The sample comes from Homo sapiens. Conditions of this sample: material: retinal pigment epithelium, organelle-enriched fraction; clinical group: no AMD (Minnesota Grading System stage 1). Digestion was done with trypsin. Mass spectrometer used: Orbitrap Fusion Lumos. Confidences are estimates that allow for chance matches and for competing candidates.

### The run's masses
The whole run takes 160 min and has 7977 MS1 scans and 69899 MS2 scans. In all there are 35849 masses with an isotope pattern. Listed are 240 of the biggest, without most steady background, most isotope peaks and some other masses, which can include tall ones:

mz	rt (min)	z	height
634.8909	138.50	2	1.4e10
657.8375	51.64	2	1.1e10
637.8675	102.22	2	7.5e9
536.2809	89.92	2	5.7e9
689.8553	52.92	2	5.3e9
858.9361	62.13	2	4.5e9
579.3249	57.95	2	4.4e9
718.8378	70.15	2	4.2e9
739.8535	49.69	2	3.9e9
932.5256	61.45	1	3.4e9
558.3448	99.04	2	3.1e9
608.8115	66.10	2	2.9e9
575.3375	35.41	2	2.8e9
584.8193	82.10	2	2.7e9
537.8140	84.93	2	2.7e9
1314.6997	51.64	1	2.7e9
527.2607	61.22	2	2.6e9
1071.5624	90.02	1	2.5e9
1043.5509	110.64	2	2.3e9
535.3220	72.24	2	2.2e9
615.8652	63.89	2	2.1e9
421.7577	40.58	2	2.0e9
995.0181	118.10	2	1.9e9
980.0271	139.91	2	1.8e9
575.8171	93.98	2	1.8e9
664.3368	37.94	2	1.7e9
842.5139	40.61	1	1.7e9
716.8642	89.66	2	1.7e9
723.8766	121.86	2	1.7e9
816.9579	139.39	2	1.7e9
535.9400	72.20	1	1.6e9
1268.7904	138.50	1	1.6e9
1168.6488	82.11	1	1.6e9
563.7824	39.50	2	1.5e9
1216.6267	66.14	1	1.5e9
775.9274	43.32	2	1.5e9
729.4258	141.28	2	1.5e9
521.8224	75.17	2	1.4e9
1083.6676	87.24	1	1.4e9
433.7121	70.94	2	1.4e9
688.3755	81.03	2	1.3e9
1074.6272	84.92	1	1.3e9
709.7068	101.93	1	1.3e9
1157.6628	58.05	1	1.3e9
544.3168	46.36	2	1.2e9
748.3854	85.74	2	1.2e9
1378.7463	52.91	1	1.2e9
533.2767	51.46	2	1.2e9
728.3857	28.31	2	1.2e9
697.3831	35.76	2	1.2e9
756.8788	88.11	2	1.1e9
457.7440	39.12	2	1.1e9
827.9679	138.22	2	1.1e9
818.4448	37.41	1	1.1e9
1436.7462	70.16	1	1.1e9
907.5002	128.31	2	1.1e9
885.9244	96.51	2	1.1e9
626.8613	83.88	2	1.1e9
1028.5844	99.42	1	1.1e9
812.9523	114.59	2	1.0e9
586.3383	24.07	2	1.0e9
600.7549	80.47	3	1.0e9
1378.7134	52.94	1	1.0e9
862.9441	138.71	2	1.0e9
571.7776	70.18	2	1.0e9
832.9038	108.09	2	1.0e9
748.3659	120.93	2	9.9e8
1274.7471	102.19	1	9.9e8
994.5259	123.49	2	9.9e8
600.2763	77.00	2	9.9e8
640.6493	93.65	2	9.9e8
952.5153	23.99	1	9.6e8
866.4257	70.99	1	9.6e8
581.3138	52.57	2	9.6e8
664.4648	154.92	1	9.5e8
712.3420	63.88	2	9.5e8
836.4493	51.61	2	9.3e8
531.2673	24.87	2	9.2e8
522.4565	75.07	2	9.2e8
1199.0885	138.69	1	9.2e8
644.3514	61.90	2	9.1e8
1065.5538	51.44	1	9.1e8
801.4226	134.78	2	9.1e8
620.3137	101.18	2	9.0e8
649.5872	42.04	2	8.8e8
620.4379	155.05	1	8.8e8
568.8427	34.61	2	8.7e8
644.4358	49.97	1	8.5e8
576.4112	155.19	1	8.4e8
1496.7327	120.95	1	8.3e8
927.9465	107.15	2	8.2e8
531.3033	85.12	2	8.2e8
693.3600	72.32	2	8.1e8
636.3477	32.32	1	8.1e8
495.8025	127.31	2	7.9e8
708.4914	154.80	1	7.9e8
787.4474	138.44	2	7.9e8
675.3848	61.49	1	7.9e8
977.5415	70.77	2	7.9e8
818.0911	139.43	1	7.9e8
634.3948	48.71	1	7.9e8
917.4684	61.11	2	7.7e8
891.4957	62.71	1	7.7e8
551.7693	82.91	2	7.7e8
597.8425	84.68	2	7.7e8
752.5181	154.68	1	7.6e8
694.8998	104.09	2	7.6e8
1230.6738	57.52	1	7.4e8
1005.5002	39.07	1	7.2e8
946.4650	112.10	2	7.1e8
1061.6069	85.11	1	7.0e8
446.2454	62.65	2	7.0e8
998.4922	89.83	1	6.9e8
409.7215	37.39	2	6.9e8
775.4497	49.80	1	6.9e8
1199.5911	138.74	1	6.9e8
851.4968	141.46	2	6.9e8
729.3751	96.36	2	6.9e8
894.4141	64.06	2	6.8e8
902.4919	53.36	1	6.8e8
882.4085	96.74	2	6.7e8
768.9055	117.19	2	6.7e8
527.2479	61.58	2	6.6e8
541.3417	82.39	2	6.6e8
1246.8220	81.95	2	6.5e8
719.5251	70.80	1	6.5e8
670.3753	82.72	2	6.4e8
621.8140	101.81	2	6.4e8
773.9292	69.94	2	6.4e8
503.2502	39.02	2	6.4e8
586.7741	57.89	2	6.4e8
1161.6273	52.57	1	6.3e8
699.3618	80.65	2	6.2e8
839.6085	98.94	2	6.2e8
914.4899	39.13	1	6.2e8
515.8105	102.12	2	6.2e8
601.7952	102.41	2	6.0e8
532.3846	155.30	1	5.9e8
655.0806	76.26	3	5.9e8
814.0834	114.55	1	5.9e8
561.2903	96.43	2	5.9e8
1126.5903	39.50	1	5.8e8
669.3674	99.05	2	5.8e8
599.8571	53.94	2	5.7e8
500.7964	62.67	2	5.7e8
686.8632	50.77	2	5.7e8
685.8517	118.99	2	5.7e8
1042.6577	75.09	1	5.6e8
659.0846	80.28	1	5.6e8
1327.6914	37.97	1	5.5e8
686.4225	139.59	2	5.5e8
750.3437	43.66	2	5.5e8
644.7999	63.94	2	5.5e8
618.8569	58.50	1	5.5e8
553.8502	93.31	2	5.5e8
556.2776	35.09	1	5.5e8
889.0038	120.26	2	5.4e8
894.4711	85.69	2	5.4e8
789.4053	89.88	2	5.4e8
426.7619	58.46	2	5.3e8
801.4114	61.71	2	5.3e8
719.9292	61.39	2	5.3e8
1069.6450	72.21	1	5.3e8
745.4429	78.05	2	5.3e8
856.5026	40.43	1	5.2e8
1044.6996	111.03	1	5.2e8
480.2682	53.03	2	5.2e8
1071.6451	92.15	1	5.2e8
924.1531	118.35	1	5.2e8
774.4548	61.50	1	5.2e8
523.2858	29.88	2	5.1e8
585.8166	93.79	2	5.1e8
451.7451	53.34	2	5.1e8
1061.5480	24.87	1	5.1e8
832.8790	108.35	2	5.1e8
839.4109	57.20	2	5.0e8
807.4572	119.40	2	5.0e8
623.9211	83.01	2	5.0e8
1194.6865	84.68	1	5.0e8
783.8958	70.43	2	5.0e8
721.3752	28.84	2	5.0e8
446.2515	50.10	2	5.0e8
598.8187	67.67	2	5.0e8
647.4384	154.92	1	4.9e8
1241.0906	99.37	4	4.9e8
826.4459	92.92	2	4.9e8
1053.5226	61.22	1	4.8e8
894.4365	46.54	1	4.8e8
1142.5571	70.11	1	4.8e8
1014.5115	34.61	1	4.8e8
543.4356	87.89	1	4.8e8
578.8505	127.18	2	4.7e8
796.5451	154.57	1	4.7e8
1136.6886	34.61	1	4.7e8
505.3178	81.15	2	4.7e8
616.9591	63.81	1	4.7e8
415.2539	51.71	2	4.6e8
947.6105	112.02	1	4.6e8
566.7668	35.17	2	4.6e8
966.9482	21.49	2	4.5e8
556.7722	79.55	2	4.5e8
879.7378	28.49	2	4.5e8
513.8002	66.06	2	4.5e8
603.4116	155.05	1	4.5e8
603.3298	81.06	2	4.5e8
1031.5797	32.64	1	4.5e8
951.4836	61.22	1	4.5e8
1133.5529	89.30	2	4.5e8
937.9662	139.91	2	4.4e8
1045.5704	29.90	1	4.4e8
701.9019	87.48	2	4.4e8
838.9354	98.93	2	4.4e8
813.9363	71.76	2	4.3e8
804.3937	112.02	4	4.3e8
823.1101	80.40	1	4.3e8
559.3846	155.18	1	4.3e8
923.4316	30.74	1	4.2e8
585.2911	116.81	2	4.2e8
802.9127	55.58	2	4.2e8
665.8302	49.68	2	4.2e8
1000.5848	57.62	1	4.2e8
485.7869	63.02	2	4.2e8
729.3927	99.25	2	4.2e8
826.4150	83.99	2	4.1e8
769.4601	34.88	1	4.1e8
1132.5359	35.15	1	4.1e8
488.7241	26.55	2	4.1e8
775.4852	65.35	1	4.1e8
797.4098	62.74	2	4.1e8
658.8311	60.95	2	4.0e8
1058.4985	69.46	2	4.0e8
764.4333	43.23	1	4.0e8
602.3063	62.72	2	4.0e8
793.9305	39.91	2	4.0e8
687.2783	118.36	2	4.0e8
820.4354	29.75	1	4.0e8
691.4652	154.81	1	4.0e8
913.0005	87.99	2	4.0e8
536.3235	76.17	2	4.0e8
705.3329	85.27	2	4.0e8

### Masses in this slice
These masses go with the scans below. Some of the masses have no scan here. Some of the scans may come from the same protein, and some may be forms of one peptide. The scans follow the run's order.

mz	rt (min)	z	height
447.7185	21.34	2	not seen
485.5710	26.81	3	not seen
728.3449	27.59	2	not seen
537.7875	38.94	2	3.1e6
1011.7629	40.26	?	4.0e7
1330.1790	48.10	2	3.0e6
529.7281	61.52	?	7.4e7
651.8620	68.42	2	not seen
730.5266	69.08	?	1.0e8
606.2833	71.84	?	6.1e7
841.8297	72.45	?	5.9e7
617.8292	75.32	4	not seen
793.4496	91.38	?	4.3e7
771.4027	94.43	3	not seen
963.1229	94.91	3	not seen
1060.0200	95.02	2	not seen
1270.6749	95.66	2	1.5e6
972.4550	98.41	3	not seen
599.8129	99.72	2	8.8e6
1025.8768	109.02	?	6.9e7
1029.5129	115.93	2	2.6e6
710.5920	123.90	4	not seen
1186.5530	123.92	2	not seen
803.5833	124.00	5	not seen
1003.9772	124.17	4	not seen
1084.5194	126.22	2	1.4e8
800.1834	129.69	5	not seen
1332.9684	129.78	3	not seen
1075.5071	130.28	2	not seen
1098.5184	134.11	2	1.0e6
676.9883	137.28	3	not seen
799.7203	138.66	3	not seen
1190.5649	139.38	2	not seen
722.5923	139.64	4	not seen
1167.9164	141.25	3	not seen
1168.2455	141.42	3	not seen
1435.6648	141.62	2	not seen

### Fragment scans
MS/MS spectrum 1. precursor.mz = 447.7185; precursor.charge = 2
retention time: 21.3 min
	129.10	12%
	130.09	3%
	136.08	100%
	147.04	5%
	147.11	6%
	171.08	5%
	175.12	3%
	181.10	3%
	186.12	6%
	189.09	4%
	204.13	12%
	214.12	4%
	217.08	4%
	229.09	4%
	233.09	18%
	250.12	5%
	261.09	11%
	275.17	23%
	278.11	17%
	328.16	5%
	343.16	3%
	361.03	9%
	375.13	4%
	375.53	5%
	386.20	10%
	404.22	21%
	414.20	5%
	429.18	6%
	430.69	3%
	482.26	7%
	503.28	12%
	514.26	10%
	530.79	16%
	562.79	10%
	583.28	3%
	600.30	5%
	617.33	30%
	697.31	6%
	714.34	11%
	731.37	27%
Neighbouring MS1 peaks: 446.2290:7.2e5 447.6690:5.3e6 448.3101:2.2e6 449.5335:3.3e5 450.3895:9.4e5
Candidates:
- YNNVEAGK: confident
From: Hydroxymethylglutaryl-CoA synthase, mitochondrial (HMGCS2, P54868)
Assignments: 129.10: y1-H2O, 130.09: y1-NH3, 136.08: immonium Y, 147.11: y1, 186.12: y2-H2O, 204.13: y2, 214.12: internal NV, 229.09: internal NN, 250.12: a2, 261.09: b2-NH3, 275.17: y3, 278.11: b2, 328.16: internal NNV, 343.16: internal NVE, 375.13: b3-NH3, 386.20: y4-H2O, 404.22: y4, 414.20: internal NVEA, 503.28: y5, 600.30: y6-NH3, 617.33: y6, 714.34: y7-NH3, 731.37: y7

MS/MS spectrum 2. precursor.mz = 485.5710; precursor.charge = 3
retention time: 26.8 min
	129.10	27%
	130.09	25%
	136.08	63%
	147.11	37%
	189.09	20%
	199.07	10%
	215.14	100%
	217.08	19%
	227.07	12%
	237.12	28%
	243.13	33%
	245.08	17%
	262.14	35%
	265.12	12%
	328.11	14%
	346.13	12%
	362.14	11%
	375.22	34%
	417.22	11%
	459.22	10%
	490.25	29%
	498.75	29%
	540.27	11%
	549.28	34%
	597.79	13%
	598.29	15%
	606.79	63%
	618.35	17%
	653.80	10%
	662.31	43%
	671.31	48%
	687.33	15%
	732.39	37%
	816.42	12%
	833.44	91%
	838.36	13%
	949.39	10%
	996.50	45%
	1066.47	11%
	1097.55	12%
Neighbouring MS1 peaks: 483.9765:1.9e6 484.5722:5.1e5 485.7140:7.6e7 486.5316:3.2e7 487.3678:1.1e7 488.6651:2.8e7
Candidates:
- LEDTYTNKDLDK: confident
From: Hydroxymethylglutaryl-CoA synthase, mitochondrial (HMGCS2, P54868)
Assignments: 129.10: y1-H2O, 130.09: y1-NH3, 136.08: immonium Y, 147.11: y1, 189.09: internal DT-CO, 199.07: internal DT-H2O, 215.14: a2, 217.08: internal DT, 227.07: internal ED-H2O, 237.12: internal TY-CO, 243.13: b2, 245.08: internal ED, 262.14: y2, 265.12: internal TY, 328.11: internal EDT-H2O, 346.13: internal EDT, 375.22: y3, 417.22: y7²⁺, 459.22: internal TNKD, 490.25: y4, 498.75: y8²⁺, 540.27: y9-H2O²⁺, 549.28: y9²⁺, 597.79: y10-H2O²⁺, 598.29: y10-H2O²⁺ M+1, 606.79: y10²⁺, 618.35: y5, 662.31: y11-H2O²⁺, 671.31: y11²⁺, 732.39: y6, 816.42: y7-NH3, 833.44: y7, 996.50: y8, 1097.55: y9

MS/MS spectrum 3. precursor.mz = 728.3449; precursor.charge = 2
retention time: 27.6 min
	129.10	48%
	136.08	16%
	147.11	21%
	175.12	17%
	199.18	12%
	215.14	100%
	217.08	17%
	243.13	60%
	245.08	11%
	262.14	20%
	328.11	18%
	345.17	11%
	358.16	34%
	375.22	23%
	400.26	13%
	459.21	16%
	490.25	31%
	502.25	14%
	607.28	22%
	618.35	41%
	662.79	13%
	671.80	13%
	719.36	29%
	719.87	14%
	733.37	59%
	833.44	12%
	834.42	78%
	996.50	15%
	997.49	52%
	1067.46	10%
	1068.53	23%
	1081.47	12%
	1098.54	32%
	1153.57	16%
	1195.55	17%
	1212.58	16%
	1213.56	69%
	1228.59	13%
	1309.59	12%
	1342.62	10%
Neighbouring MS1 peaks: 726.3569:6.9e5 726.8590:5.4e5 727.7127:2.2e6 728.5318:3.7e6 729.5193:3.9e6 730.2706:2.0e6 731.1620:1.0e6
Compared with scan 2, the neutral mass is about 0.98 Da heavier. The peaks in common include scan 2's b2, y1, y2, y3, y4 and y5. Shifted by that mass, divided by the ion's charge: scan 2's y6 to 733.37, y7 to 834.42, y8 to 997.49, y9 to 1098.54, y10²⁺ to 607.28.
Candidates:
- LEDTYTN(deam)KDLDK: confident
From: Hydroxymethylglutaryl-CoA synthase, mitochondrial (HMGCS2, P54868)
Assignments: 129.10: y1-H2O, 136.08: immonium Y, 147.11: y1, 215.14: a2, 217.08: internal DT, 243.13: b2, 245.08: internal ED, 262.14: y2, 358.16: b3, 375.22: y3, 459.21: b4, 490.25: y4, 607.28: y10²⁺, 618.35: y5, 662.79: y11-H2O²⁺, 671.80: y11²⁺, 733.37: y6, 834.42: y7, 997.49: y8, 1081.47: b9, 1098.54: y9, 1195.55: y10-H2O, 1213.56: y10, 1309.59: b11, 1342.62: y11

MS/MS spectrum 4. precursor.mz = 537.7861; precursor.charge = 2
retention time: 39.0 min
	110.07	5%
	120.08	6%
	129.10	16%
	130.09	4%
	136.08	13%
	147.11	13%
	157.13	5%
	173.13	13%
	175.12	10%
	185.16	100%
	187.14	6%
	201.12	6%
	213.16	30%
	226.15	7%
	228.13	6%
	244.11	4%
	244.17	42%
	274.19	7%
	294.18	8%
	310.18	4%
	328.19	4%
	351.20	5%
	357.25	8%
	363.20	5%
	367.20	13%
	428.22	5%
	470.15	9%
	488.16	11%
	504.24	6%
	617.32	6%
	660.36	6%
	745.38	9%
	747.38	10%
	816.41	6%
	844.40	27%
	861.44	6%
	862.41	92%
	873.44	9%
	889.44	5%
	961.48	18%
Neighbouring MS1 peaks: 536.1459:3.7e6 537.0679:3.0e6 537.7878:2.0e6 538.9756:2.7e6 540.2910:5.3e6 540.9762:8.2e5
Candidates:
- LVS(fo)STSDLPK: fairly confident
From: Hydroxymethylglutaryl-CoA synthase, mitochondrial (HMGCS2, P54868)
Assignments: 129.10: y1-H2O, 130.09: y1-NH3, 147.11: y1, 185.16: a2, 213.16: b2, 226.15: y2-H2O, 244.17: y2, 310.18: b3-H2O, 328.19: b3, 357.25: y3, 660.36: y6, 747.38: y7, 844.40: y8-H2O, 862.41: y8, 961.48: y9

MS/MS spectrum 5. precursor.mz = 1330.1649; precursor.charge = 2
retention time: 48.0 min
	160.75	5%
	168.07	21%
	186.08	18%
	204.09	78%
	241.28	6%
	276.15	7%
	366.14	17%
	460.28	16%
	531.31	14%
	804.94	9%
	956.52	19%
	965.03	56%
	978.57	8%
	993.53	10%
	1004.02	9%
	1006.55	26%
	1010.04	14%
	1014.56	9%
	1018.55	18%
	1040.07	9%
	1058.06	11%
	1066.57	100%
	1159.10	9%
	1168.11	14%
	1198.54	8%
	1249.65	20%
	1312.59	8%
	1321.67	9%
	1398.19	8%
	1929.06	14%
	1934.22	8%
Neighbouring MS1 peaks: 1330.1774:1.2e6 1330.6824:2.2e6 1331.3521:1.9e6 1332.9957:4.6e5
Candidates: no confident match

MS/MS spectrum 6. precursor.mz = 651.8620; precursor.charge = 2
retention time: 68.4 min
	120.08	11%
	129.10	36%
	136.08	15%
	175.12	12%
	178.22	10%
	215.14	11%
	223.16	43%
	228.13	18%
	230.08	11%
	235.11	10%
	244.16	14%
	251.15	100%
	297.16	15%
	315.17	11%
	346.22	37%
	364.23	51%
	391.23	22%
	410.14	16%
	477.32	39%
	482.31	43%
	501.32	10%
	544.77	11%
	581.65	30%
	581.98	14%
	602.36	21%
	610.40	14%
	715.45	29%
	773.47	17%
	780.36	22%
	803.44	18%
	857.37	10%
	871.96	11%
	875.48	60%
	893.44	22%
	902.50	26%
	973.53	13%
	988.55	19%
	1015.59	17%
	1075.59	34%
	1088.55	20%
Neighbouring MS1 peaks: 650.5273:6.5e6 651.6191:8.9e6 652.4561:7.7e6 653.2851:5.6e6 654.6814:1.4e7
Candidates:
- INSLC(cam)LTVVQR: confident
From: Hydroxymethylglutaryl-CoA synthase, mitochondrial (HMGCS2, P54868)
Assignments: 175.12: y1, 228.13: b2, 297.16: b3-H2O, 315.17: b3, 501.32: y4, 602.36: y5, 715.45: y6, 875.48: y7, 988.55: y8, 1075.59: y9

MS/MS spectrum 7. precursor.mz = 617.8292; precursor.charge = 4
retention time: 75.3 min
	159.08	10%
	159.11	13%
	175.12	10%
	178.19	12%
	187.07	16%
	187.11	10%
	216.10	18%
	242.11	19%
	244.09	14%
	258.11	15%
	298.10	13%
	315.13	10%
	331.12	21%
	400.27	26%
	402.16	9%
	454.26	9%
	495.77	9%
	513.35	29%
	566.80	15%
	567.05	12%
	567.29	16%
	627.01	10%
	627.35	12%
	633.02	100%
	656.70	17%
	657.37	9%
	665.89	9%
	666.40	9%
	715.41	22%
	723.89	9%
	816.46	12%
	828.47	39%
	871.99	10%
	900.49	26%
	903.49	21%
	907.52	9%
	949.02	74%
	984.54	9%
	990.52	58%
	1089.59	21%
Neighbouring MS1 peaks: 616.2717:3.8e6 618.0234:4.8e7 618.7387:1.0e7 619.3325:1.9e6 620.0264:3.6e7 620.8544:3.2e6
Candidates:
- VSQDAAPGSPLDKLVSSTSDLPKR: confident
From: Hydroxymethylglutaryl-CoA synthase, mitochondrial (HMGCS2, P54868)
Assignments: 159.08: internal DA-CO, 159.11: a2, 175.12: y1, 187.07: internal DA, 187.11: b2, 216.10: internal SQ, 242.11: internal PGS, 244.09: internal QD, 258.11: internal DAA, 315.13: internal QDA, 331.12: internal SQD, 400.27: y3, 402.16: internal SQDA, 454.26: internal PLDK, 495.77: y9²⁺, 513.35: y4, 633.02: y18³⁺, 656.70: y19³⁺, 665.89: y12²⁺, 715.41: y6, 816.46: y7, 828.47: y15²⁺, 871.99: y16²⁺, 900.49: y17²⁺, 903.49: y8, 949.02: y18²⁺, 984.54: y19²⁺, 990.52: y9, 1089.59: y10

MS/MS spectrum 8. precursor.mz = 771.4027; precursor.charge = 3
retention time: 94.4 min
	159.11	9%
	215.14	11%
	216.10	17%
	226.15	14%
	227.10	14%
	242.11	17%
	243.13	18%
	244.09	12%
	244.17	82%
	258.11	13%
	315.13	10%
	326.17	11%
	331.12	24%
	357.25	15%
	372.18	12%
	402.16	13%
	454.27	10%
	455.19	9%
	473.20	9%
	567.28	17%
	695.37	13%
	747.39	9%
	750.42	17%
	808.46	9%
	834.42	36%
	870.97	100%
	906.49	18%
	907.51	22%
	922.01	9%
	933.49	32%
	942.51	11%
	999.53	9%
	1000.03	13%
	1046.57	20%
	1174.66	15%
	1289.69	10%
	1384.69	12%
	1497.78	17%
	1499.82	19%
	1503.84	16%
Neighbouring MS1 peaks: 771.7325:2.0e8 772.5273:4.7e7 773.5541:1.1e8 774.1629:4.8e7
Compared with scan 7, the neutral mass is about 156.10 Da lighter. Moved by the same mass: that scan's y3 to 244.17 (y2 here), y4 to 357.25 (y3 here), y8 to 747.39 (y7 here), y9 to 834.42 (y8 here), y10 to 933.49 (y9 here).
Candidates:
- VSQDAAPGSPLDKLVSSTSDLPK: confident
From: Hydroxymethylglutaryl-CoA synthase, mitochondrial (HMGCS2, P54868)
Assignments: 159.11: a2, 216.10: internal SQ, 226.15: y2-H2O, 242.11: internal PGS, 244.09: internal QD, 244.17: y2, 258.11: internal DAA, 315.13: internal QDA, 326.17: internal PLD, 331.12: internal SQD, 357.25: y3, 402.16: internal SQDA, 454.27: y4-H2O, 567.28: internal PGSPLD, 747.39: y7, 750.42: y14²⁺, 834.42: y8, 870.97: y17²⁺, 906.49: y18²⁺, 933.49: y9, 999.53: y20²⁺, 1000.03: y20²⁺ M+1, 1046.57: y10, 1174.66: y11, 1289.69: y12, 1499.82: y14

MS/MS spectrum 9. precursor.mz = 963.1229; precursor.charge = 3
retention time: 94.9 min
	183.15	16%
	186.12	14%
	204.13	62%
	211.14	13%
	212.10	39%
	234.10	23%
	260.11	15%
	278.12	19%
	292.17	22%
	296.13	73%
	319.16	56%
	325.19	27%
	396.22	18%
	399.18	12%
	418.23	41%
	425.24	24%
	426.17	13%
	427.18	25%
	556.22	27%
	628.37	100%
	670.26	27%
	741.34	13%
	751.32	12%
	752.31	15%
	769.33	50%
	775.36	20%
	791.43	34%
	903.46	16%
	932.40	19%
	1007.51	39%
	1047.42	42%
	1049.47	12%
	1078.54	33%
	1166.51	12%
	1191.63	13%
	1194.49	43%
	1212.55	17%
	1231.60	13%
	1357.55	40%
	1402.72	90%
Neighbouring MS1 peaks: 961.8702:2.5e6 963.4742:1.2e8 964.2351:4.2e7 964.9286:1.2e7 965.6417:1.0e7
Candidates:
- GTHMENVYDFYKPNLASEYPIVDGK: confident
From: Hydroxymethylglutaryl-CoA synthase, mitochondrial (HMGCS2, P54868)
Assignments: 183.15: internal PI-CO, 186.12: y2-H2O, 204.13: y2, 211.14: internal PI, 212.10: internal PN, 278.12: b3-H2O, 292.17: internal YK, 296.13: b3, 319.16: y3, 325.19: internal PNL, 396.22: internal PNLA, 399.18: a4, 418.23: y4, 425.24: internal PIVD, 426.17: internal YDF, 427.18: b4, 556.22: b5, 628.37: y6, 670.26: b6, 741.34: a7, 751.32: b7-H2O, 752.31: b7-NH3, 769.33: b7, 791.43: y7, 932.40: b8, 1007.51: y9, 1047.42: b9, 1078.54: y10, 1191.63: y11, 1194.49: b10, 1357.55: b11, 1402.72: y13

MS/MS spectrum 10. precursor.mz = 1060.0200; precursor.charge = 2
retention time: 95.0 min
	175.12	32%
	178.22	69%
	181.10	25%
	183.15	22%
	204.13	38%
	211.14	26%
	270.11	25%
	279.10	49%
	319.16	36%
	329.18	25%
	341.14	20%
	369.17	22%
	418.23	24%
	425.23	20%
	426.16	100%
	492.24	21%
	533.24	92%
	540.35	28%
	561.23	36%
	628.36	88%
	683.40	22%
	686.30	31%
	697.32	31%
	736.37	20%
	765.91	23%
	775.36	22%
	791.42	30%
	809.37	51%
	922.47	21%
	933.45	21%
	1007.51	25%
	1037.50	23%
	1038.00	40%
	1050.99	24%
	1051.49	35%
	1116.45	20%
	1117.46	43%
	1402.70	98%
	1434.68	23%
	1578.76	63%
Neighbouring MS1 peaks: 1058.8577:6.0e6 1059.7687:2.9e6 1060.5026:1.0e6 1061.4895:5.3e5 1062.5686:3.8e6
Compared with scan 9, this peptide measures about 768.32 Da lighter. The peaks in common include scan 9's y2, y3, y4, y6, y7, y9 and y13. Moved by the same mass: scan 9's b9 to 279.10 (b2 here), b10 to 426.16 (b3 here).
Candidates:
- YDFYKPNLASEYPIVDGK: confident
From: Hydroxymethylglutaryl-CoA synthase, mitochondrial (HMGCS2, P54868)
Assignments: 204.13: y2, 279.10: b2, 319.16: y3, 418.23: y4, 425.23: internal PIVD, 426.16: b3, 628.36: y6, 765.91: y14²⁺, 791.42: y7, 1007.51: y9, 1051.49: parent-NH3²⁺, 1402.70: y13

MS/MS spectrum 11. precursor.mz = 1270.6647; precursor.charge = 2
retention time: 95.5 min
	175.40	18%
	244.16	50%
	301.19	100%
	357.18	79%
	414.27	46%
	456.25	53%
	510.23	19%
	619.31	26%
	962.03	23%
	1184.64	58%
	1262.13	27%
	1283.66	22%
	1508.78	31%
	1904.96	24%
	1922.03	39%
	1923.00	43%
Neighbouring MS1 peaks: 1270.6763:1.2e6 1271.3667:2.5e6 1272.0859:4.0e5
Candidates:
- GDIAVYPSGNARPTGGAGAVAMLIGPK: fairly confident
From: Hydroxymethylglutaryl-CoA synthase, mitochondrial (HMGCS2, P54868)
Assignments: 244.16: y2, 301.19: y3, 357.18: b4, 414.27: y4, 456.25: b5, 619.31: b6, 1184.64: y25²⁺, 1922.03: y21

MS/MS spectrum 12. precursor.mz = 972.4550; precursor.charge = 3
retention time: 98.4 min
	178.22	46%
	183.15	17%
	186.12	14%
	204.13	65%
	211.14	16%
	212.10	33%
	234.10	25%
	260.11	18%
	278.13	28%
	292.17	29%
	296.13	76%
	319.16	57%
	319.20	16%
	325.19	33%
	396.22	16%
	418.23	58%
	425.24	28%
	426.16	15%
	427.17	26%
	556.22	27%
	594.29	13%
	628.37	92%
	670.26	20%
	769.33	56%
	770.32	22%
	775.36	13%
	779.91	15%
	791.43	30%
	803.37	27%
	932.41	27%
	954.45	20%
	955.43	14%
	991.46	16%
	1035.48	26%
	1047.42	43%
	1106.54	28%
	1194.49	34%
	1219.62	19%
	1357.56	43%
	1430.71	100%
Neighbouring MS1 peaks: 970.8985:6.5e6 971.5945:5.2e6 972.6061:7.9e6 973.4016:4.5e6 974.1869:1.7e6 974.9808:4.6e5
Against scan 9, this peptide measures about 28.00 Da heavier. The peaks in common include scan 9's b9, b10, b11, y2, y3, y4, y6 and y7. Shifted by that mass: scan 9's y9 to 1035.48, y10 to 1106.54, y11 to 1219.62, y13 to 1430.71.
Candidates:
- GTHMENVYDFYKPNLAS(fo)EYPIVDGK: fairly confident
From: Hydroxymethylglutaryl-CoA synthase, mitochondrial (HMGCS2, P54868)
Assignments: 183.15: internal PI-CO, 186.12: y2-H2O, 204.13: y2, 211.14: internal PI, 212.10: internal PN, 278.13: b3-H2O, 292.17: internal YK, 296.13: b3, 319.16: y3, 325.19: internal PNL, 396.22: y7²⁺, 418.23: y4, 425.24: internal PIVD, 426.16: internal YDF, 427.17: b4, 556.22: b5, 628.37: y6, 670.26: b6, 769.33: b7, 779.91: y14²⁺, 791.43: y7, 932.41: b8, 1035.48: y9, 1047.42: b9, 1106.54: y10, 1194.49: b10, 1219.62: y11, 1357.56: b11, 1430.71: y13

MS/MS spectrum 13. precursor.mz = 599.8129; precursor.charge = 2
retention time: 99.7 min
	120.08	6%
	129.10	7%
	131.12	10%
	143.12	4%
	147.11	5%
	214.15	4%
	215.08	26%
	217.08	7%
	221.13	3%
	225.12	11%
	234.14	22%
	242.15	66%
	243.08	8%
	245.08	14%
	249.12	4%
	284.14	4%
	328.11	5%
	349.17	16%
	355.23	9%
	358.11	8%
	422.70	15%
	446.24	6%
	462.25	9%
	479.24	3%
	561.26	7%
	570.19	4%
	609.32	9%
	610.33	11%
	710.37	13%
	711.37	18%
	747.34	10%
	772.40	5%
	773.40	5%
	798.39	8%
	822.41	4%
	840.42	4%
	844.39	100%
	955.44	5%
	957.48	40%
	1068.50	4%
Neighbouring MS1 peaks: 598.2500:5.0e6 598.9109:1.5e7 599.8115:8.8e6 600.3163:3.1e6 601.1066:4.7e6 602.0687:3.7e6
Candidates:
- IQLPWDS(fo)VGR: leaning
From: Hydroxymethylglutaryl-CoA synthase, mitochondrial (HMGCS2, P54868), if the peptide is right
Assignments: 214.15: a2, 225.12: b2-NH3, 242.15: b2, 284.14: internal PW, 355.23: b3, 422.70: y7²⁺, 446.24: y4, 479.24: y8²⁺, 561.26: y5, 747.34: y6, 844.39: y7, 957.48: y8, 1068.50: y9-NH3

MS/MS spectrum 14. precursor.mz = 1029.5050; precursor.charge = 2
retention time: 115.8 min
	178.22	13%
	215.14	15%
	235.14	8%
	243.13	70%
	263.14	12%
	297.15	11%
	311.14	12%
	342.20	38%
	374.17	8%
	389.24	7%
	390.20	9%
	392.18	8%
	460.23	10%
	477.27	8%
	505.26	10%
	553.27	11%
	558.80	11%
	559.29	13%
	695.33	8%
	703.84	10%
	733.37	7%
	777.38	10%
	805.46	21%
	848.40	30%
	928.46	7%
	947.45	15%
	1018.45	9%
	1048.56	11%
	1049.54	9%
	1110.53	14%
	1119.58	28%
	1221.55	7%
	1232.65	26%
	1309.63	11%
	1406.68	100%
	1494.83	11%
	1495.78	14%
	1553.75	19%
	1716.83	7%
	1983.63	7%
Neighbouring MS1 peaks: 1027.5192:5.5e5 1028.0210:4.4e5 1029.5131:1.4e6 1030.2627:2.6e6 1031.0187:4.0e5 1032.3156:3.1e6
Candidates:
- LEVYFPAQYVDQTDLEK: confident
From: Hydroxymethylglutaryl-CoA synthase, mitochondrial (HMGCS2, P54868)
Assignments: 215.14: a2, 235.14: internal VY-CO, 243.13: b2, 263.14: internal VY, 297.15: internal PAQ, 311.14: internal YF, 342.20: b3, 374.17: internal EVY-H2O, 389.24: y3, 392.18: internal EVY, 477.27: a4, 505.26: b4, 695.33: y12-NH3²⁺, 703.84: y12²⁺, 733.37: y6, 777.38: y13²⁺, 848.40: y7, 947.45: y8, 1110.53: y9, 1221.55: y10-NH3, 1309.63: y11, 1406.68: y12, 1553.75: y13, 1716.83: y14

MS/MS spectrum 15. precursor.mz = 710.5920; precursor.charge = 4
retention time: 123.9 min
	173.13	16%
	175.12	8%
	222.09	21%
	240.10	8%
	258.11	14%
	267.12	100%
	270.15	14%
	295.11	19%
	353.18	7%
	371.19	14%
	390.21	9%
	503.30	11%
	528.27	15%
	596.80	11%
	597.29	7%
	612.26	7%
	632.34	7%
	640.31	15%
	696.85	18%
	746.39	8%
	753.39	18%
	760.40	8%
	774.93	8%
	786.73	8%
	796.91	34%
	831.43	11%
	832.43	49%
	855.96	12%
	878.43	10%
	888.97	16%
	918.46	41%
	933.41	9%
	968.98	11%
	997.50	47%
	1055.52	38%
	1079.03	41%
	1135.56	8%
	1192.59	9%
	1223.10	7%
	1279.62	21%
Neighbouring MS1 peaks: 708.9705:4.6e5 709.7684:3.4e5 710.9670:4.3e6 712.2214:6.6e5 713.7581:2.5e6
Candidates:
- MYTSSLYGC(cam)LASLLSHHSAQELAGSR: confident
From: Hydroxymethylglutaryl-CoA synthase, mitochondrial (HMGCS2, P54868)
Assignments: 175.12: y1, 240.10: internal QE-H2O, 258.11: internal QE, 267.12: a2, 295.11: b2, 371.19: internal QEL, 390.21: y4, 503.30: y5, 528.27: y10²⁺, 596.80: y11²⁺, 632.34: y6, 640.31: y12²⁺, 696.85: y13²⁺, 753.39: y14²⁺, 760.40: y7, 796.91: y15²⁺, 831.43: y8, 832.43: y16²⁺, 888.97: y17²⁺, 918.46: y9, 968.98: y18²⁺, 997.50: y19²⁺, 1055.52: y10, 1079.03: y20²⁺, 1135.56: y21²⁺, 1192.59: y11, 1279.62: y12

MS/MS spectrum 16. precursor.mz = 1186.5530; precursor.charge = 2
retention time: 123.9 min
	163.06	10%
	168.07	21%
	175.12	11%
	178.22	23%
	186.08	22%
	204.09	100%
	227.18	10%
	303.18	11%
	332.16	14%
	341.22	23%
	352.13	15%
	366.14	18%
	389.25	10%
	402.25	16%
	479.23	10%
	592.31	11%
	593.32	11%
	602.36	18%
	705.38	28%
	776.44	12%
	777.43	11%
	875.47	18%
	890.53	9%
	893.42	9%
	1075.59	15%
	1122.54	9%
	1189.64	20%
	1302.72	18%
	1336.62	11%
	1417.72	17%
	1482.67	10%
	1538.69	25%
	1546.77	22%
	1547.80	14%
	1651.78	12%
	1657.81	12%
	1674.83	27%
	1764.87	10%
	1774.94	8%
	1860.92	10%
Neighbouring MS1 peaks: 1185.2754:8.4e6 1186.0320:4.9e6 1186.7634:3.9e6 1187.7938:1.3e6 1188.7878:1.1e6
Compared with scan 6, the neutral mass is about 1069.38 Da heavier. Shared peaks include scan 6's y1, y5, y7 and y9.
Candidates:
- M(ox)GFC(cam)SVQEDINSLC(cam)LTVVQR: confident
From: Hydroxymethylglutaryl-CoA synthase, mitochondrial (HMGCS2, P54868)
Assignments: 175.12: y1, 303.18: y2, 352.13: b3, 402.25: y3, 602.36: y5, 875.47: y7, 1075.59: y9, 1189.64: y10, 1302.72: y11, 1546.77: y13, 1657.81: y14-NH3, 1674.83: y14, 1860.92: y16

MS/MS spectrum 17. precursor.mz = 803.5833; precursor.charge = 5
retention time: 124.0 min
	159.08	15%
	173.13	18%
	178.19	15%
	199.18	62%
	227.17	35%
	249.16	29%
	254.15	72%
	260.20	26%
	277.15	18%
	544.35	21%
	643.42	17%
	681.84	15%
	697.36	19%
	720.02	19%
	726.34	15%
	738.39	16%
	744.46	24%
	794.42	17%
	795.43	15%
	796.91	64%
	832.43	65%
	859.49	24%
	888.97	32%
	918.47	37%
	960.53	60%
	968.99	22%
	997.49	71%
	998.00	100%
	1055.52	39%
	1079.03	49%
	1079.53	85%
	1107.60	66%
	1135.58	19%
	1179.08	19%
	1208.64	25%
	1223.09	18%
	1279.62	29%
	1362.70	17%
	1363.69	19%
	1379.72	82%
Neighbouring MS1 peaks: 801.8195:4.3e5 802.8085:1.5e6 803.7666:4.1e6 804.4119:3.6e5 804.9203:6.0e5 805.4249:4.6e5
Candidates:
- ASLYLSTHNGNM(ox)YTSSLYGC(cam)LASLLSHHSAQELAGSR isolated at M+1: fairly confident
From: Hydroxymethylglutaryl-CoA synthase, mitochondrial (HMGCS2, P54868)
Assignments: 159.08: b2, 254.15: b3-H2O, 796.91: y15²⁺, 832.43: y16²⁺, 888.97: y17²⁺, 918.47: y9, 968.99: y18²⁺, 997.49: y19²⁺, 998.00: y19²⁺ M+1, 1055.52: y10, 1079.03: y20²⁺, 1079.53: y20²⁺ M+1, 1135.58: y21²⁺, 1179.08: y22²⁺, 1279.62: y12

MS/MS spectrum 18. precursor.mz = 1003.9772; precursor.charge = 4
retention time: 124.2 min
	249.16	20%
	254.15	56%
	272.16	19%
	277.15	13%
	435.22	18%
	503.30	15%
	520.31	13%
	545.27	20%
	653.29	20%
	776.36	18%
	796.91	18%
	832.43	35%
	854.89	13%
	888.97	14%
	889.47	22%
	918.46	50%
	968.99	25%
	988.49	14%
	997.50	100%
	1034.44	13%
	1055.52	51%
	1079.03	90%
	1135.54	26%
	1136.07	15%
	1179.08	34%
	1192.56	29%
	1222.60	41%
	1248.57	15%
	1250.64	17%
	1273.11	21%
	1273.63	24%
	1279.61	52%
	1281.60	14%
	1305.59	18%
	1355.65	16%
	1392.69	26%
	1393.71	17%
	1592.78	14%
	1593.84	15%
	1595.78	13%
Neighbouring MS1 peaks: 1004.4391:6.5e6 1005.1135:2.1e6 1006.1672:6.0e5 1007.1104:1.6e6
Against scan 15, the neutral mass is about 1173.54 Da heavier. The peaks in common include that scan's y10, y12, y15²⁺, y16²⁺, y17²⁺, y18²⁺, y19²⁺ and y20²⁺.
Candidates:
- ASLYLSTHNGNM(ox)YTSSLYGC(cam)LASLLSHHSAQELAGSR: confident
From: Hydroxymethylglutaryl-CoA synthase, mitochondrial (HMGCS2, P54868)
Assignments: 249.16: internal LY-CO, 254.15: b3-H2O, 272.16: b3, 277.15: internal LY, 435.22: b4, 503.30: y5, 653.29: b12²⁺, 796.91: y15²⁺, 832.43: y16²⁺, 888.97: y17²⁺, 889.47: y17²⁺ M+1, 918.46: y9, 968.99: y18²⁺, 988.49: y19-H2O²⁺, 997.50: y19²⁺, 1055.52: y10, 1079.03: y20²⁺, 1179.08: y22²⁺, 1192.56: y11, 1222.60: y23²⁺, 1273.11: y24²⁺, 1279.61: y12, 1305.59: b12, 1392.69: y13

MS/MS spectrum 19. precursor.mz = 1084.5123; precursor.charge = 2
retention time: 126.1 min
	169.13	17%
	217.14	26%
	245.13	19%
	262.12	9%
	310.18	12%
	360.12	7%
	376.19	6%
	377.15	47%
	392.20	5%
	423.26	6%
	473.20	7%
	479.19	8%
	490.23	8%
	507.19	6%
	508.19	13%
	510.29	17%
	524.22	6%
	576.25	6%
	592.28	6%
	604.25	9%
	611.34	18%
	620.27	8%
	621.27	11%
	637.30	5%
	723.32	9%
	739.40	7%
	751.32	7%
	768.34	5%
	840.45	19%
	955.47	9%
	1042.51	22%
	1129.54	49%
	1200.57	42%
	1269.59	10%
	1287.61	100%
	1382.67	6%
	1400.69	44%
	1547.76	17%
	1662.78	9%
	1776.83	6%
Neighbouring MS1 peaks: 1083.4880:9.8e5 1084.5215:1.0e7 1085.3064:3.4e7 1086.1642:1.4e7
Candidates:
- LMFNDFLSASSDTQTSLYK: confident
From: Hydroxymethylglutaryl-CoA synthase, mitochondrial (HMGCS2, P54868)
Assignments: 217.14: a2, 245.13: b2, 262.12: internal FN, 310.18: y2, 376.19: internal DFL, 377.15: internal FND, 392.20: b3, 423.26: y3, 490.23: internal NDFL, 508.19: internal MFND, 510.29: y4, 524.22: internal FNDF, 592.28: y11-NH3²⁺, 604.25: b5-NH3, 611.34: y5, 621.27: b5, 739.40: y6, 751.32: b6-NH3, 768.34: b6, 840.45: y7, 955.47: y8, 1042.51: y9, 1129.54: y10, 1200.57: y11, 1269.59: y12-H2O, 1287.61: y12, 1382.67: y13-H2O, 1400.69: y13, 1547.76: y14, 1662.78: y15, 1776.83: y16

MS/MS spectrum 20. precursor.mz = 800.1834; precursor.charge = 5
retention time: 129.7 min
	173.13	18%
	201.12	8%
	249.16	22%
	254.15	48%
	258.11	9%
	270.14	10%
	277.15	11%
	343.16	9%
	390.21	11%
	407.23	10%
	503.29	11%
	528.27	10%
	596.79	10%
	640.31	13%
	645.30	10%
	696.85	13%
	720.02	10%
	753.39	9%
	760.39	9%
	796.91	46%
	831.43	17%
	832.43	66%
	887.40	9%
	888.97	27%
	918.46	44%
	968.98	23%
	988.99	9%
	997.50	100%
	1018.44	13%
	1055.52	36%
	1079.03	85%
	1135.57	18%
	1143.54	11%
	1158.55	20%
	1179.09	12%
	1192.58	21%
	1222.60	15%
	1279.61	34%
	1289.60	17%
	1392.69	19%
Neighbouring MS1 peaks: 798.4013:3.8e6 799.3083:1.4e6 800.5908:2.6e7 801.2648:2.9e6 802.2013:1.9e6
Compared with scan 18, this peptide measures about 16.00 Da lighter. The peaks in common include that scan's y15²⁺, y16²⁺, y17²⁺, y18²⁺, y19²⁺, y20²⁺, y22²⁺ and y23²⁺. Moved by the same mass, divided by the ion's charge: that scan's b12 to 1289.60, b12²⁺ to 645.30.
Candidates:
- ASLYLSTHNGNMYTSSLYGC(cam)LASLLSHHSAQELAGSR: confident
From: Hydroxymethylglutaryl-CoA synthase, mitochondrial (HMGCS2, P54868)
Assignments: 173.13: internal SL-CO, 201.12: internal SL, 249.16: internal LY-CO, 254.15: b3-H2O, 258.11: internal QE, 277.15: internal LY, 390.21: y4, 503.29: y5, 528.27: y10²⁺, 596.79: y11²⁺, 640.31: y12²⁺, 645.30: b12²⁺, 696.85: y13²⁺, 753.39: y14²⁺, 760.39: y7, 796.91: y15²⁺, 831.43: y8, 832.43: y16²⁺, 888.97: y17²⁺, 918.46: y9, 968.98: y18²⁺, 988.99: y19-NH3²⁺, 997.50: y19²⁺, 1055.52: y10, 1079.03: y20²⁺, 1135.57: y21²⁺, 1158.55: b11, 1179.09: y22²⁺, 1192.58: y11, 1222.60: y23²⁺, 1279.61: y12, 1289.60: b12, 1392.69: y13

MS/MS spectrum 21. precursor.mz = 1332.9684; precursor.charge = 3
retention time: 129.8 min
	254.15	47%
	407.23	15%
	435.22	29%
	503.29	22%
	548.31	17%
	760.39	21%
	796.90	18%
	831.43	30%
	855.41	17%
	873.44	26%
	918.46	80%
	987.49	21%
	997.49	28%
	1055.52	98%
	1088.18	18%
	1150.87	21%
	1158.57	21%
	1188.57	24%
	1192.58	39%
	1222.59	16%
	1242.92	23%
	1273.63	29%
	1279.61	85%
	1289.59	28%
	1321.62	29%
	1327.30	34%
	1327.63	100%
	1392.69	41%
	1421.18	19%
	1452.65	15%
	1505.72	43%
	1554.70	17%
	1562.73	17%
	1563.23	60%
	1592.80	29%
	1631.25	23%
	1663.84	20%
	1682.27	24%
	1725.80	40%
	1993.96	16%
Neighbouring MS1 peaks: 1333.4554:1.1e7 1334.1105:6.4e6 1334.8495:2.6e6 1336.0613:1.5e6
The same neutral mass as scan 20, at another charge and at about the same time. The peaks in common include scan 20's y9, y10, y11, y12, y13, y15²⁺, y19²⁺ and y23²⁺.
Candidates:
- ASLYLSTHNGNMYTSSLYGC(cam)LASLLSHHSAQELAGSR: confident
From: Hydroxymethylglutaryl-CoA synthase, mitochondrial (HMGCS2, P54868)
Assignments: 254.15: b3-H2O, 407.23: a4, 435.22: b4, 503.29: y5, 548.31: b5, 760.39: y7, 796.90: y15²⁺, 831.43: y8, 873.44: b8, 918.46: y9, 987.49: b9, 997.49: y19²⁺, 1055.52: y10, 1192.58: y11, 1222.59: y23²⁺, 1279.61: y12, 1289.59: b12, 1327.30: parent-NH3³⁺, 1327.63: parent-NH3³⁺ M+1, 1392.69: y13, 1452.65: b13, 1505.72: y28²⁺, 1562.73: y29²⁺, 1563.23: y29²⁺ M+1, 1592.80: y15, 1631.25: y30²⁺, 1663.84: y16, 1993.96: y19

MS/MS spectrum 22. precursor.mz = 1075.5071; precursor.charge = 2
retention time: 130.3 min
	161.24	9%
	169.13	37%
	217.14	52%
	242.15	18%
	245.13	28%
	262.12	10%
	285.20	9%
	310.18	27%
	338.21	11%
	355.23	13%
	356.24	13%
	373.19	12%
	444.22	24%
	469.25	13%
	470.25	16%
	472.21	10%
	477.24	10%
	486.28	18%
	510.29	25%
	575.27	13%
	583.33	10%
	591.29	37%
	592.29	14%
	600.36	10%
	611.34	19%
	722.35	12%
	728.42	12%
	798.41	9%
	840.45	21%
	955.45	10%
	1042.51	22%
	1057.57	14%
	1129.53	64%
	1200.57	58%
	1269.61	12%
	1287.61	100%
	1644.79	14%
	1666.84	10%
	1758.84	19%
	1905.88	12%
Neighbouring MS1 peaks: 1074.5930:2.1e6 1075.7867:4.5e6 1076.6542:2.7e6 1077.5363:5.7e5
Relative to scan 19, this peptide measures about 18.01 Da lighter. Recurring here: scan 19's y2, y4, y5, y7, y9, y10, y11 and y12.
Candidates:
- LMFND(-h2o)FLSASSDTQTSLYK: fairly confident
From: Hydroxymethylglutaryl-CoA synthase, mitochondrial (HMGCS2, P54868)
Assignments: 217.14: a2, 245.13: b2, 262.12: internal FN, 310.18: y2, 510.29: y4, 611.34: y5, 840.45: y7, 1042.51: y9, 1129.53: y10, 1200.57: y11, 1287.61: y12, 1905.88: y17

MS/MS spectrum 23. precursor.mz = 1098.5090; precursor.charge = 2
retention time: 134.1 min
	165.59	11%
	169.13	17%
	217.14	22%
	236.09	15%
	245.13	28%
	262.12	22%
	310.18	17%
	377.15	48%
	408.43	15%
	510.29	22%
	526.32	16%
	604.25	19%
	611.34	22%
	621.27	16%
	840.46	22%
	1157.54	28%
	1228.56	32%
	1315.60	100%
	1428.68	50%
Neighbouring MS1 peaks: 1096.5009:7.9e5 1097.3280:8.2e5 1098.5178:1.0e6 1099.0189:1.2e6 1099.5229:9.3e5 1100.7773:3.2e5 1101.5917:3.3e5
Candidates:
- LMFNDFLSASS(fo)DTQTSLYK: tentative
- LMFNDFLSAS(fo)SDTQTSLYK: tentative
From: Hydroxymethylglutaryl-CoA synthase, mitochondrial (HMGCS2, P54868)
Assignments for the leading candidate: 217.14: a2, 245.13: b2, 262.12: internal FN, 310.18: y2, 377.15: internal FND, 510.29: y4, 604.25: b5-NH3, 611.34: y5, 621.27: b5, 1157.54: y10, 1228.56: y11, 1315.60: y12, 1428.68: y13

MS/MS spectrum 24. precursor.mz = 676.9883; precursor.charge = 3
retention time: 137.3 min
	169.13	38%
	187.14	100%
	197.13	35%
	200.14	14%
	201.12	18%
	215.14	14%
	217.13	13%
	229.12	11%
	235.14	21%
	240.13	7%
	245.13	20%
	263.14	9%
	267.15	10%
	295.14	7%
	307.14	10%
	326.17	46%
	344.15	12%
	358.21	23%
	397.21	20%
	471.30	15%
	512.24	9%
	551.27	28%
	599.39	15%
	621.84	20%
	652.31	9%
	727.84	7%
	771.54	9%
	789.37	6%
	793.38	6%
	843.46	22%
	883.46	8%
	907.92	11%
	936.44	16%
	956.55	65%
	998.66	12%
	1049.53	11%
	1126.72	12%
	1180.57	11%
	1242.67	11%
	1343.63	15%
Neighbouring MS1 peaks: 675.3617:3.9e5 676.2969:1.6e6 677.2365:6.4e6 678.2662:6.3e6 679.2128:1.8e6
Candidates:
- TLDDLQYMIFHTPFC(cam)K: confident
From: Hydroxymethylglutaryl-CoA synthase, mitochondrial (HMGCS2, P54868)
Assignments: 187.14: a2, 197.13: b2-H2O, 215.14: b2, 307.14: y2, 344.15: internal LDD, 551.27: y4, 652.31: y5, 727.84: y11-NH3²⁺, 789.37: y6, 907.92: y14²⁺, 936.44: y7, 1049.53: y8, 1180.57: y9, 1343.63: y10

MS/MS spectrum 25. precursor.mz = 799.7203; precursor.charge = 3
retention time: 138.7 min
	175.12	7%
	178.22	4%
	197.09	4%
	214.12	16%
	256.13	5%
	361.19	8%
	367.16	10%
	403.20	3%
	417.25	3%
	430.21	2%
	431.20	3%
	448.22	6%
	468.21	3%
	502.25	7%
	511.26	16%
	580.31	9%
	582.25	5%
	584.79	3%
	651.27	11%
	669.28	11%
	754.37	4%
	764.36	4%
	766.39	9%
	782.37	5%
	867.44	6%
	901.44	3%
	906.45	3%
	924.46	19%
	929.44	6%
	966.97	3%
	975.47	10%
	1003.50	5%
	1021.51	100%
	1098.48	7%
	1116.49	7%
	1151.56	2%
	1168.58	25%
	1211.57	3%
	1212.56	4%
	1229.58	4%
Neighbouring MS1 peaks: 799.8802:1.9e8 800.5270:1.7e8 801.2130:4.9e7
Candidates:
- VNFSPPGDTNSLFPGTWYLER: confident
From: Hydroxymethylglutaryl-CoA synthase, mitochondrial (HMGCS2, P54868)
Assignments: 175.12: y1, 197.09: b2-NH3, 214.12: b2, 256.13: internal PGT, 361.19: b3, 367.16: internal PPGD, 403.20: internal FPGT, 417.25: y3, 430.21: b4-H2O, 431.20: b4-NH3, 448.22: b4, 468.21: internal PPGDT, 502.25: y8-H2O²⁺, 511.26: y8²⁺, 580.31: y4, 582.25: internal PPGDTN, 584.79: y9²⁺, 766.39: y5, 867.44: y6, 906.45: y7-H2O, 924.46: y7, 975.47: y17²⁺, 1003.50: y8-H2O, 1021.51: y8, 1098.48: b11-H2O, 1116.49: b11, 1151.56: y9-NH3, 1168.58: y9, 1211.57: b12-H2O, 1212.56: b12-NH3, 1229.58: b12

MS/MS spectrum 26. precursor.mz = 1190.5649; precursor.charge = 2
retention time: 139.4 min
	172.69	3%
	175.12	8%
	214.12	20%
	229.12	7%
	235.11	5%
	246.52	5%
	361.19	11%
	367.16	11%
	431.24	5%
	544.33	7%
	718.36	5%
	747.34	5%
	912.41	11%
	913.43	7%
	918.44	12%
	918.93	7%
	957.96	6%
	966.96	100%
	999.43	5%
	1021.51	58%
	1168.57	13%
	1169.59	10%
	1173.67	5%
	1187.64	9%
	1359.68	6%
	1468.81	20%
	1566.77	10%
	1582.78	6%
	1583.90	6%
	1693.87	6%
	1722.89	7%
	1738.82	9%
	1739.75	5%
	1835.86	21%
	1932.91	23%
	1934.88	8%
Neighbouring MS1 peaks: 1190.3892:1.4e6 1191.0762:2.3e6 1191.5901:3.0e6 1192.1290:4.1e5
Candidates:
- VNFSPPGDTN(-nh3)SLFPGTWYLER: doubtful
From: Hydroxymethylglutaryl-CoA synthase, mitochondrial (HMGCS2, P54868), if the peptide is right
Assignments: 175.12: y1, 214.12: b2, 235.11: internal FS, 361.19: b3, 367.16: internal PPGD, 918.44: y16²⁺, 957.96: y17-H2O²⁺, 966.96: y17²⁺, 1021.51: y8, 1168.57: y9, 1566.77: y13, 1738.82: y15, 1835.86: y16, 1932.91: y17

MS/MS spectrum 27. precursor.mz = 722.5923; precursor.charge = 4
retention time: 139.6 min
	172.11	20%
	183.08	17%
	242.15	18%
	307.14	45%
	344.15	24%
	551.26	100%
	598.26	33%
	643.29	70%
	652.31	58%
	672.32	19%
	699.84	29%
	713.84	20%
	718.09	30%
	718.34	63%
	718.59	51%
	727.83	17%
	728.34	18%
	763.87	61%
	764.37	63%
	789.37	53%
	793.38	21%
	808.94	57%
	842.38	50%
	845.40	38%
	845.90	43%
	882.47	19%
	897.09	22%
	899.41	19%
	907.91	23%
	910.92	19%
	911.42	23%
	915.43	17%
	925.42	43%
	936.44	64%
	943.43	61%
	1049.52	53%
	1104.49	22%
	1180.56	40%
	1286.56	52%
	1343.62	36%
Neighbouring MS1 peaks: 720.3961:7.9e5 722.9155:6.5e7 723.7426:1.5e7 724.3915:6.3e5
Compared with scan 24, the neutral mass is about 858.40 Da heavier. Recurring here: scan 24's y4, y5, y6, y7, y8, y9, y10 and y14²⁺.
Candidates:
- QAGSDRPFTLDDLQYMIFHTPFC(cam)K: fairly confident
From: Hydroxymethylglutaryl-CoA synthase, mitochondrial (HMGCS2, P54868)
Assignments: 172.11: a2, 183.08: b2-NH3, 242.15: internal LQ, 307.14: y2, 344.15: internal LDD, 551.26: y4, 598.26: b6-NH3, 643.29: b12-H2O²⁺, 652.31: y5, 672.32: y10²⁺, 699.84: b13-H2O²⁺, 718.09: parent-H2O⁴⁺, 718.34: parent-NH3⁴⁺, 718.59: parent-NH3⁴⁺ M+1, 727.83: y11-NH3²⁺, 763.87: b14-H2O²⁺, 764.37: b14-H2O²⁺ M+1, 789.37: y6, 842.38: b8-NH3, 845.40: b15-H2O²⁺, 845.90: b15-H2O²⁺ M+1, 899.41: y14-NH3²⁺, 907.91: y14²⁺, 910.92: b16-H2O²⁺, 911.42: b16-H2O²⁺ M+1, 936.44: y7, 943.43: b9-NH3, 1049.52: y8, 1180.56: y9, 1286.56: b12-NH3, 1343.62: y10

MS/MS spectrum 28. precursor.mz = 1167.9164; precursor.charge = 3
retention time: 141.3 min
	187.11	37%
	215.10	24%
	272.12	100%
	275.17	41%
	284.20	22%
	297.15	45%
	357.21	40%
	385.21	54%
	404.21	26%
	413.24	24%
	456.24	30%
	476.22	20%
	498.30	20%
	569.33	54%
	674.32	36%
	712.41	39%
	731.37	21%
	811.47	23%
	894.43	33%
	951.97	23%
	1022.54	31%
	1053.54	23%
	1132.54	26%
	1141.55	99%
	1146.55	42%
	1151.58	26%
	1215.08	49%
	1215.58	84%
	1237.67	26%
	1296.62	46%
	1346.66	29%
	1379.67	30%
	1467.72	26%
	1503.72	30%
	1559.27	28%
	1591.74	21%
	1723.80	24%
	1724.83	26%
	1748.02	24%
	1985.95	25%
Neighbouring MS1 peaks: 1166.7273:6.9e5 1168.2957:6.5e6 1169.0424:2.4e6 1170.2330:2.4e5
Against scan 1, this peptide measures about 2607.30 Da heavier. Shared peaks include scan 1's y3, y4 and y7.
Candidates:
- DVGILALEVYFPAQYVDQTDLEKYNNVEAGK: confident
From: Hydroxymethylglutaryl-CoA synthase, mitochondrial (HMGCS2, P54868)
Assignments: 187.11: a2, 215.10: b2, 272.12: b3, 275.17: y3, 284.20: internal GIL, 297.15: internal PAQ, 357.21: a4, 385.21: b4, 404.21: y4, 413.24: internal ALEV, 498.30: b5, 569.33: b6, 674.32: internal PAQYVD, 731.37: y7, 811.47: b8, 894.43: y8, 1022.54: y9, 1132.54: y20-H2O²⁺, 1141.55: y20²⁺, 1151.58: y10, 1215.08: y21²⁺, 1215.58: y21²⁺ M+1, 1296.62: y22²⁺, 1379.67: y12, 1559.27: y27²⁺, 1591.74: y14-NH3, 1723.80: y15, 1985.95: y17

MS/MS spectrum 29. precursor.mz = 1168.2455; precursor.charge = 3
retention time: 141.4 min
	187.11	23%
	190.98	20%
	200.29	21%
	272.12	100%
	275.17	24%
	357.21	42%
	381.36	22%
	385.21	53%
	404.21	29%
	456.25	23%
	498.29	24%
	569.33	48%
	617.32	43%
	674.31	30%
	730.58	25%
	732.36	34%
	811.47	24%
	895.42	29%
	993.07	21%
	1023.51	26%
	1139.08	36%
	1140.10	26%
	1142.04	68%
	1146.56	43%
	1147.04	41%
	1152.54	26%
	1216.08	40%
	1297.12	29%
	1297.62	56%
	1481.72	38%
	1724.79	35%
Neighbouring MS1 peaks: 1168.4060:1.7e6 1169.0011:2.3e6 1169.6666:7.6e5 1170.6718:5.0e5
Compared with scan 28, the neutral mass is about 0.99 Da heavier. Recurring here: scan 28's b3, b4, b5, b6, b8, y3 and y4. Shifted by that mass, divided by the ion's charge: scan 28's y7 to 732.36, y8 to 895.42, y9 to 1023.51, y15 to 1724.79, y20²⁺ to 1142.04.
Candidates:
- DVGILALEVYFPAQYVDQTDLEKYN(deam)NVEAGK: fairly confident
From: Hydroxymethylglutaryl-CoA synthase, mitochondrial (HMGCS2, P54868)
Assignments: 187.11: a2, 272.12: b3, 275.17: y3, 357.21: a4, 385.21: b4, 404.21: y4, 498.29: b5, 569.33: b6, 617.32: y6, 674.31: internal PAQYVD, 732.36: y7, 811.47: b8, 895.42: y8, 1023.51: y9, 1142.04: y20²⁺, 1152.54: y10, 1297.12: y22²⁺, 1297.62: y22²⁺ M+1, 1481.72: y13, 1724.79: y15

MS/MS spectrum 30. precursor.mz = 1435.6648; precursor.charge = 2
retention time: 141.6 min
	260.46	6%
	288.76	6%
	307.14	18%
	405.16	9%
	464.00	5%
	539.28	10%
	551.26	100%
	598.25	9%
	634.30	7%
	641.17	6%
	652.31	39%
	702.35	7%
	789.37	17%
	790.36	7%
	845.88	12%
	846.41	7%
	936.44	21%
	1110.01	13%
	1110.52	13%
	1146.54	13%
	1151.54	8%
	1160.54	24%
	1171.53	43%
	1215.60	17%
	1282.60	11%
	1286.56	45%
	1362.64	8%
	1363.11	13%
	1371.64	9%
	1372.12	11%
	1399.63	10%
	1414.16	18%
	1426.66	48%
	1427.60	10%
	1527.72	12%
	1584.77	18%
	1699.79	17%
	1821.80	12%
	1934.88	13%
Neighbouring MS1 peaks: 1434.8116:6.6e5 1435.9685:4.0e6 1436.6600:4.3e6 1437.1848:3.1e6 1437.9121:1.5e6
Compared with scan 27, the neutral mass is about 17.03 Da lighter. The peaks in common include scan 27's y2, y4, y5, y6 and y7.
Candidates:
- (pyro)-QAGSDRPFTLDDLQYMIFHTPFC(cam)K: confident
From: Hydroxymethylglutaryl-CoA synthase, mitochondrial (HMGCS2, P54868)
Assignments: 307.14: y2, 405.16: internal PFC(cam), 551.26: y4, 598.25: b6, 634.30: y5-H2O, 652.31: y5, 789.37: y6, 845.88: b15²⁺, 936.44: y7, 1110.01: b19²⁺, 1151.54: b20-H2O²⁺, 1160.54: b20²⁺, 1171.53: b11, 1282.60: b22²⁺, 1286.56: b12, 1362.64: b23²⁺, 1371.64: y23-NH3²⁺, 1399.63: b13, 1426.66: parent-H2O²⁺, 1527.72: b14, 1584.77: y12, 1699.79: y13, 1821.80: b16, 1934.88: b17

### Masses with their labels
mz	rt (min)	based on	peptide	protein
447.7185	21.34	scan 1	YNNVEAGK	HMGCS2
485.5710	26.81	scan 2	LEDTYTNKDLDK	HMGCS2
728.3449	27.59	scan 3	LEDTYTN(deam)KDLDK	HMGCS2
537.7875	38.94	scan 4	LVS(fo)STSDLPK	HMGCS2
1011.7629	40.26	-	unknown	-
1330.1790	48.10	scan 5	unknown	-
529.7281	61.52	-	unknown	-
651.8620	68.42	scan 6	INSLC(cam)LTVVQR	HMGCS2
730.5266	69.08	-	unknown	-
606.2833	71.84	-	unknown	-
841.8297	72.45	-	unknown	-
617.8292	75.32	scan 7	VSQDAAPGSPLDKLVSSTSDLPKR	HMGCS2
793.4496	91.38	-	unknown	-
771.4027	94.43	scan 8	VSQDAAPGSPLDKLVSSTSDLPK	HMGCS2
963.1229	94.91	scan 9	GTHMENVYDFYKPNLASEYPIVDGK	HMGCS2
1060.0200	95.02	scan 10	YDFYKPNLASEYPIVDGK	HMGCS2
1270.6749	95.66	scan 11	GDIAVYPSGNARPTGGAGAVAMLIGPK	HMGCS2
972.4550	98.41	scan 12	GTHMENVYDFYKPNLAS(fo)EYPIVDGK	HMGCS2
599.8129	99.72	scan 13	IQLPWDS(fo)VGR (uncertain)	HMGCS2, if the peptide is right
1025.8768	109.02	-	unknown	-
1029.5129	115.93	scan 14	LEVYFPAQYVDQTDLEK	HMGCS2
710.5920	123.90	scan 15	MYTSSLYGC(cam)LASLLSHHSAQELAGSR	HMGCS2
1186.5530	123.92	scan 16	M(ox)GFC(cam)SVQEDINSLC(cam)LTVVQR	HMGCS2
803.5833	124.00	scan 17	ASLYLSTHNGNM(ox)YTSSLYGC(cam)LASLLSHHSAQELAGSR isolated at M+1	HMGCS2
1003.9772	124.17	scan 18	ASLYLSTHNGNM(ox)YTSSLYGC(cam)LASLLSHHSAQELAGSR	HMGCS2
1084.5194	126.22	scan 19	LMFNDFLSASSDTQTSLYK	HMGCS2
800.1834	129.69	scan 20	ASLYLSTHNGNMYTSSLYGC(cam)LASLLSHHSAQELAGSR	HMGCS2
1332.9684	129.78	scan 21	ASLYLSTHNGNMYTSSLYGC(cam)LASLLSHHSAQELAGSR	HMGCS2
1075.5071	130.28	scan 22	LMFND(-h2o)FLSASSDTQTSLYK	HMGCS2
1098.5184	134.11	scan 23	LMFNDFLSASS(fo)DTQTSLYK (site uncertain)	HMGCS2
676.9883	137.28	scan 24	TLDDLQYMIFHTPFC(cam)K	HMGCS2
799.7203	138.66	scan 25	VNFSPPGDTNSLFPGTWYLER	HMGCS2
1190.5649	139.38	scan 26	VNFSPPGDTN(-nh3)SLFPGTWYLER (only a guess)	HMGCS2, if the peptide is right
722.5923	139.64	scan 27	QAGSDRPFTLDDLQYMIFHTPFC(cam)K	HMGCS2
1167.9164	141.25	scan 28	DVGILALEVYFPAQYVDQTDLEKYNNVEAGK	HMGCS2
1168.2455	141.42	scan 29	DVGILALEVYFPAQYVDQTDLEKYN(deam)NVEAGK	HMGCS2
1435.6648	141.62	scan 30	(pyro)-QAGSDRPFTLDDLQYMIFHTPFC(cam)K	HMGCS2

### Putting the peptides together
- Scans 1, 2, 3, 4, 6, 7, 8, 9, 10, 11, 12, 14, 15, 16, 17, 18, 19, 20, 21, 22, 23, 24, 25, 27, 28, 29 and 30: 18 peptides of Hydroxymethylglutaryl-CoA synthase, mitochondrial (HMGCS2, P54868). These scans cover residues 53-83, 93-112, 195-221, 232-256, 283-306, 315-333, 343-354, 370-406, 425-448 and 474-494 of its 508 residues. Scans 13 and 26 may belong here too.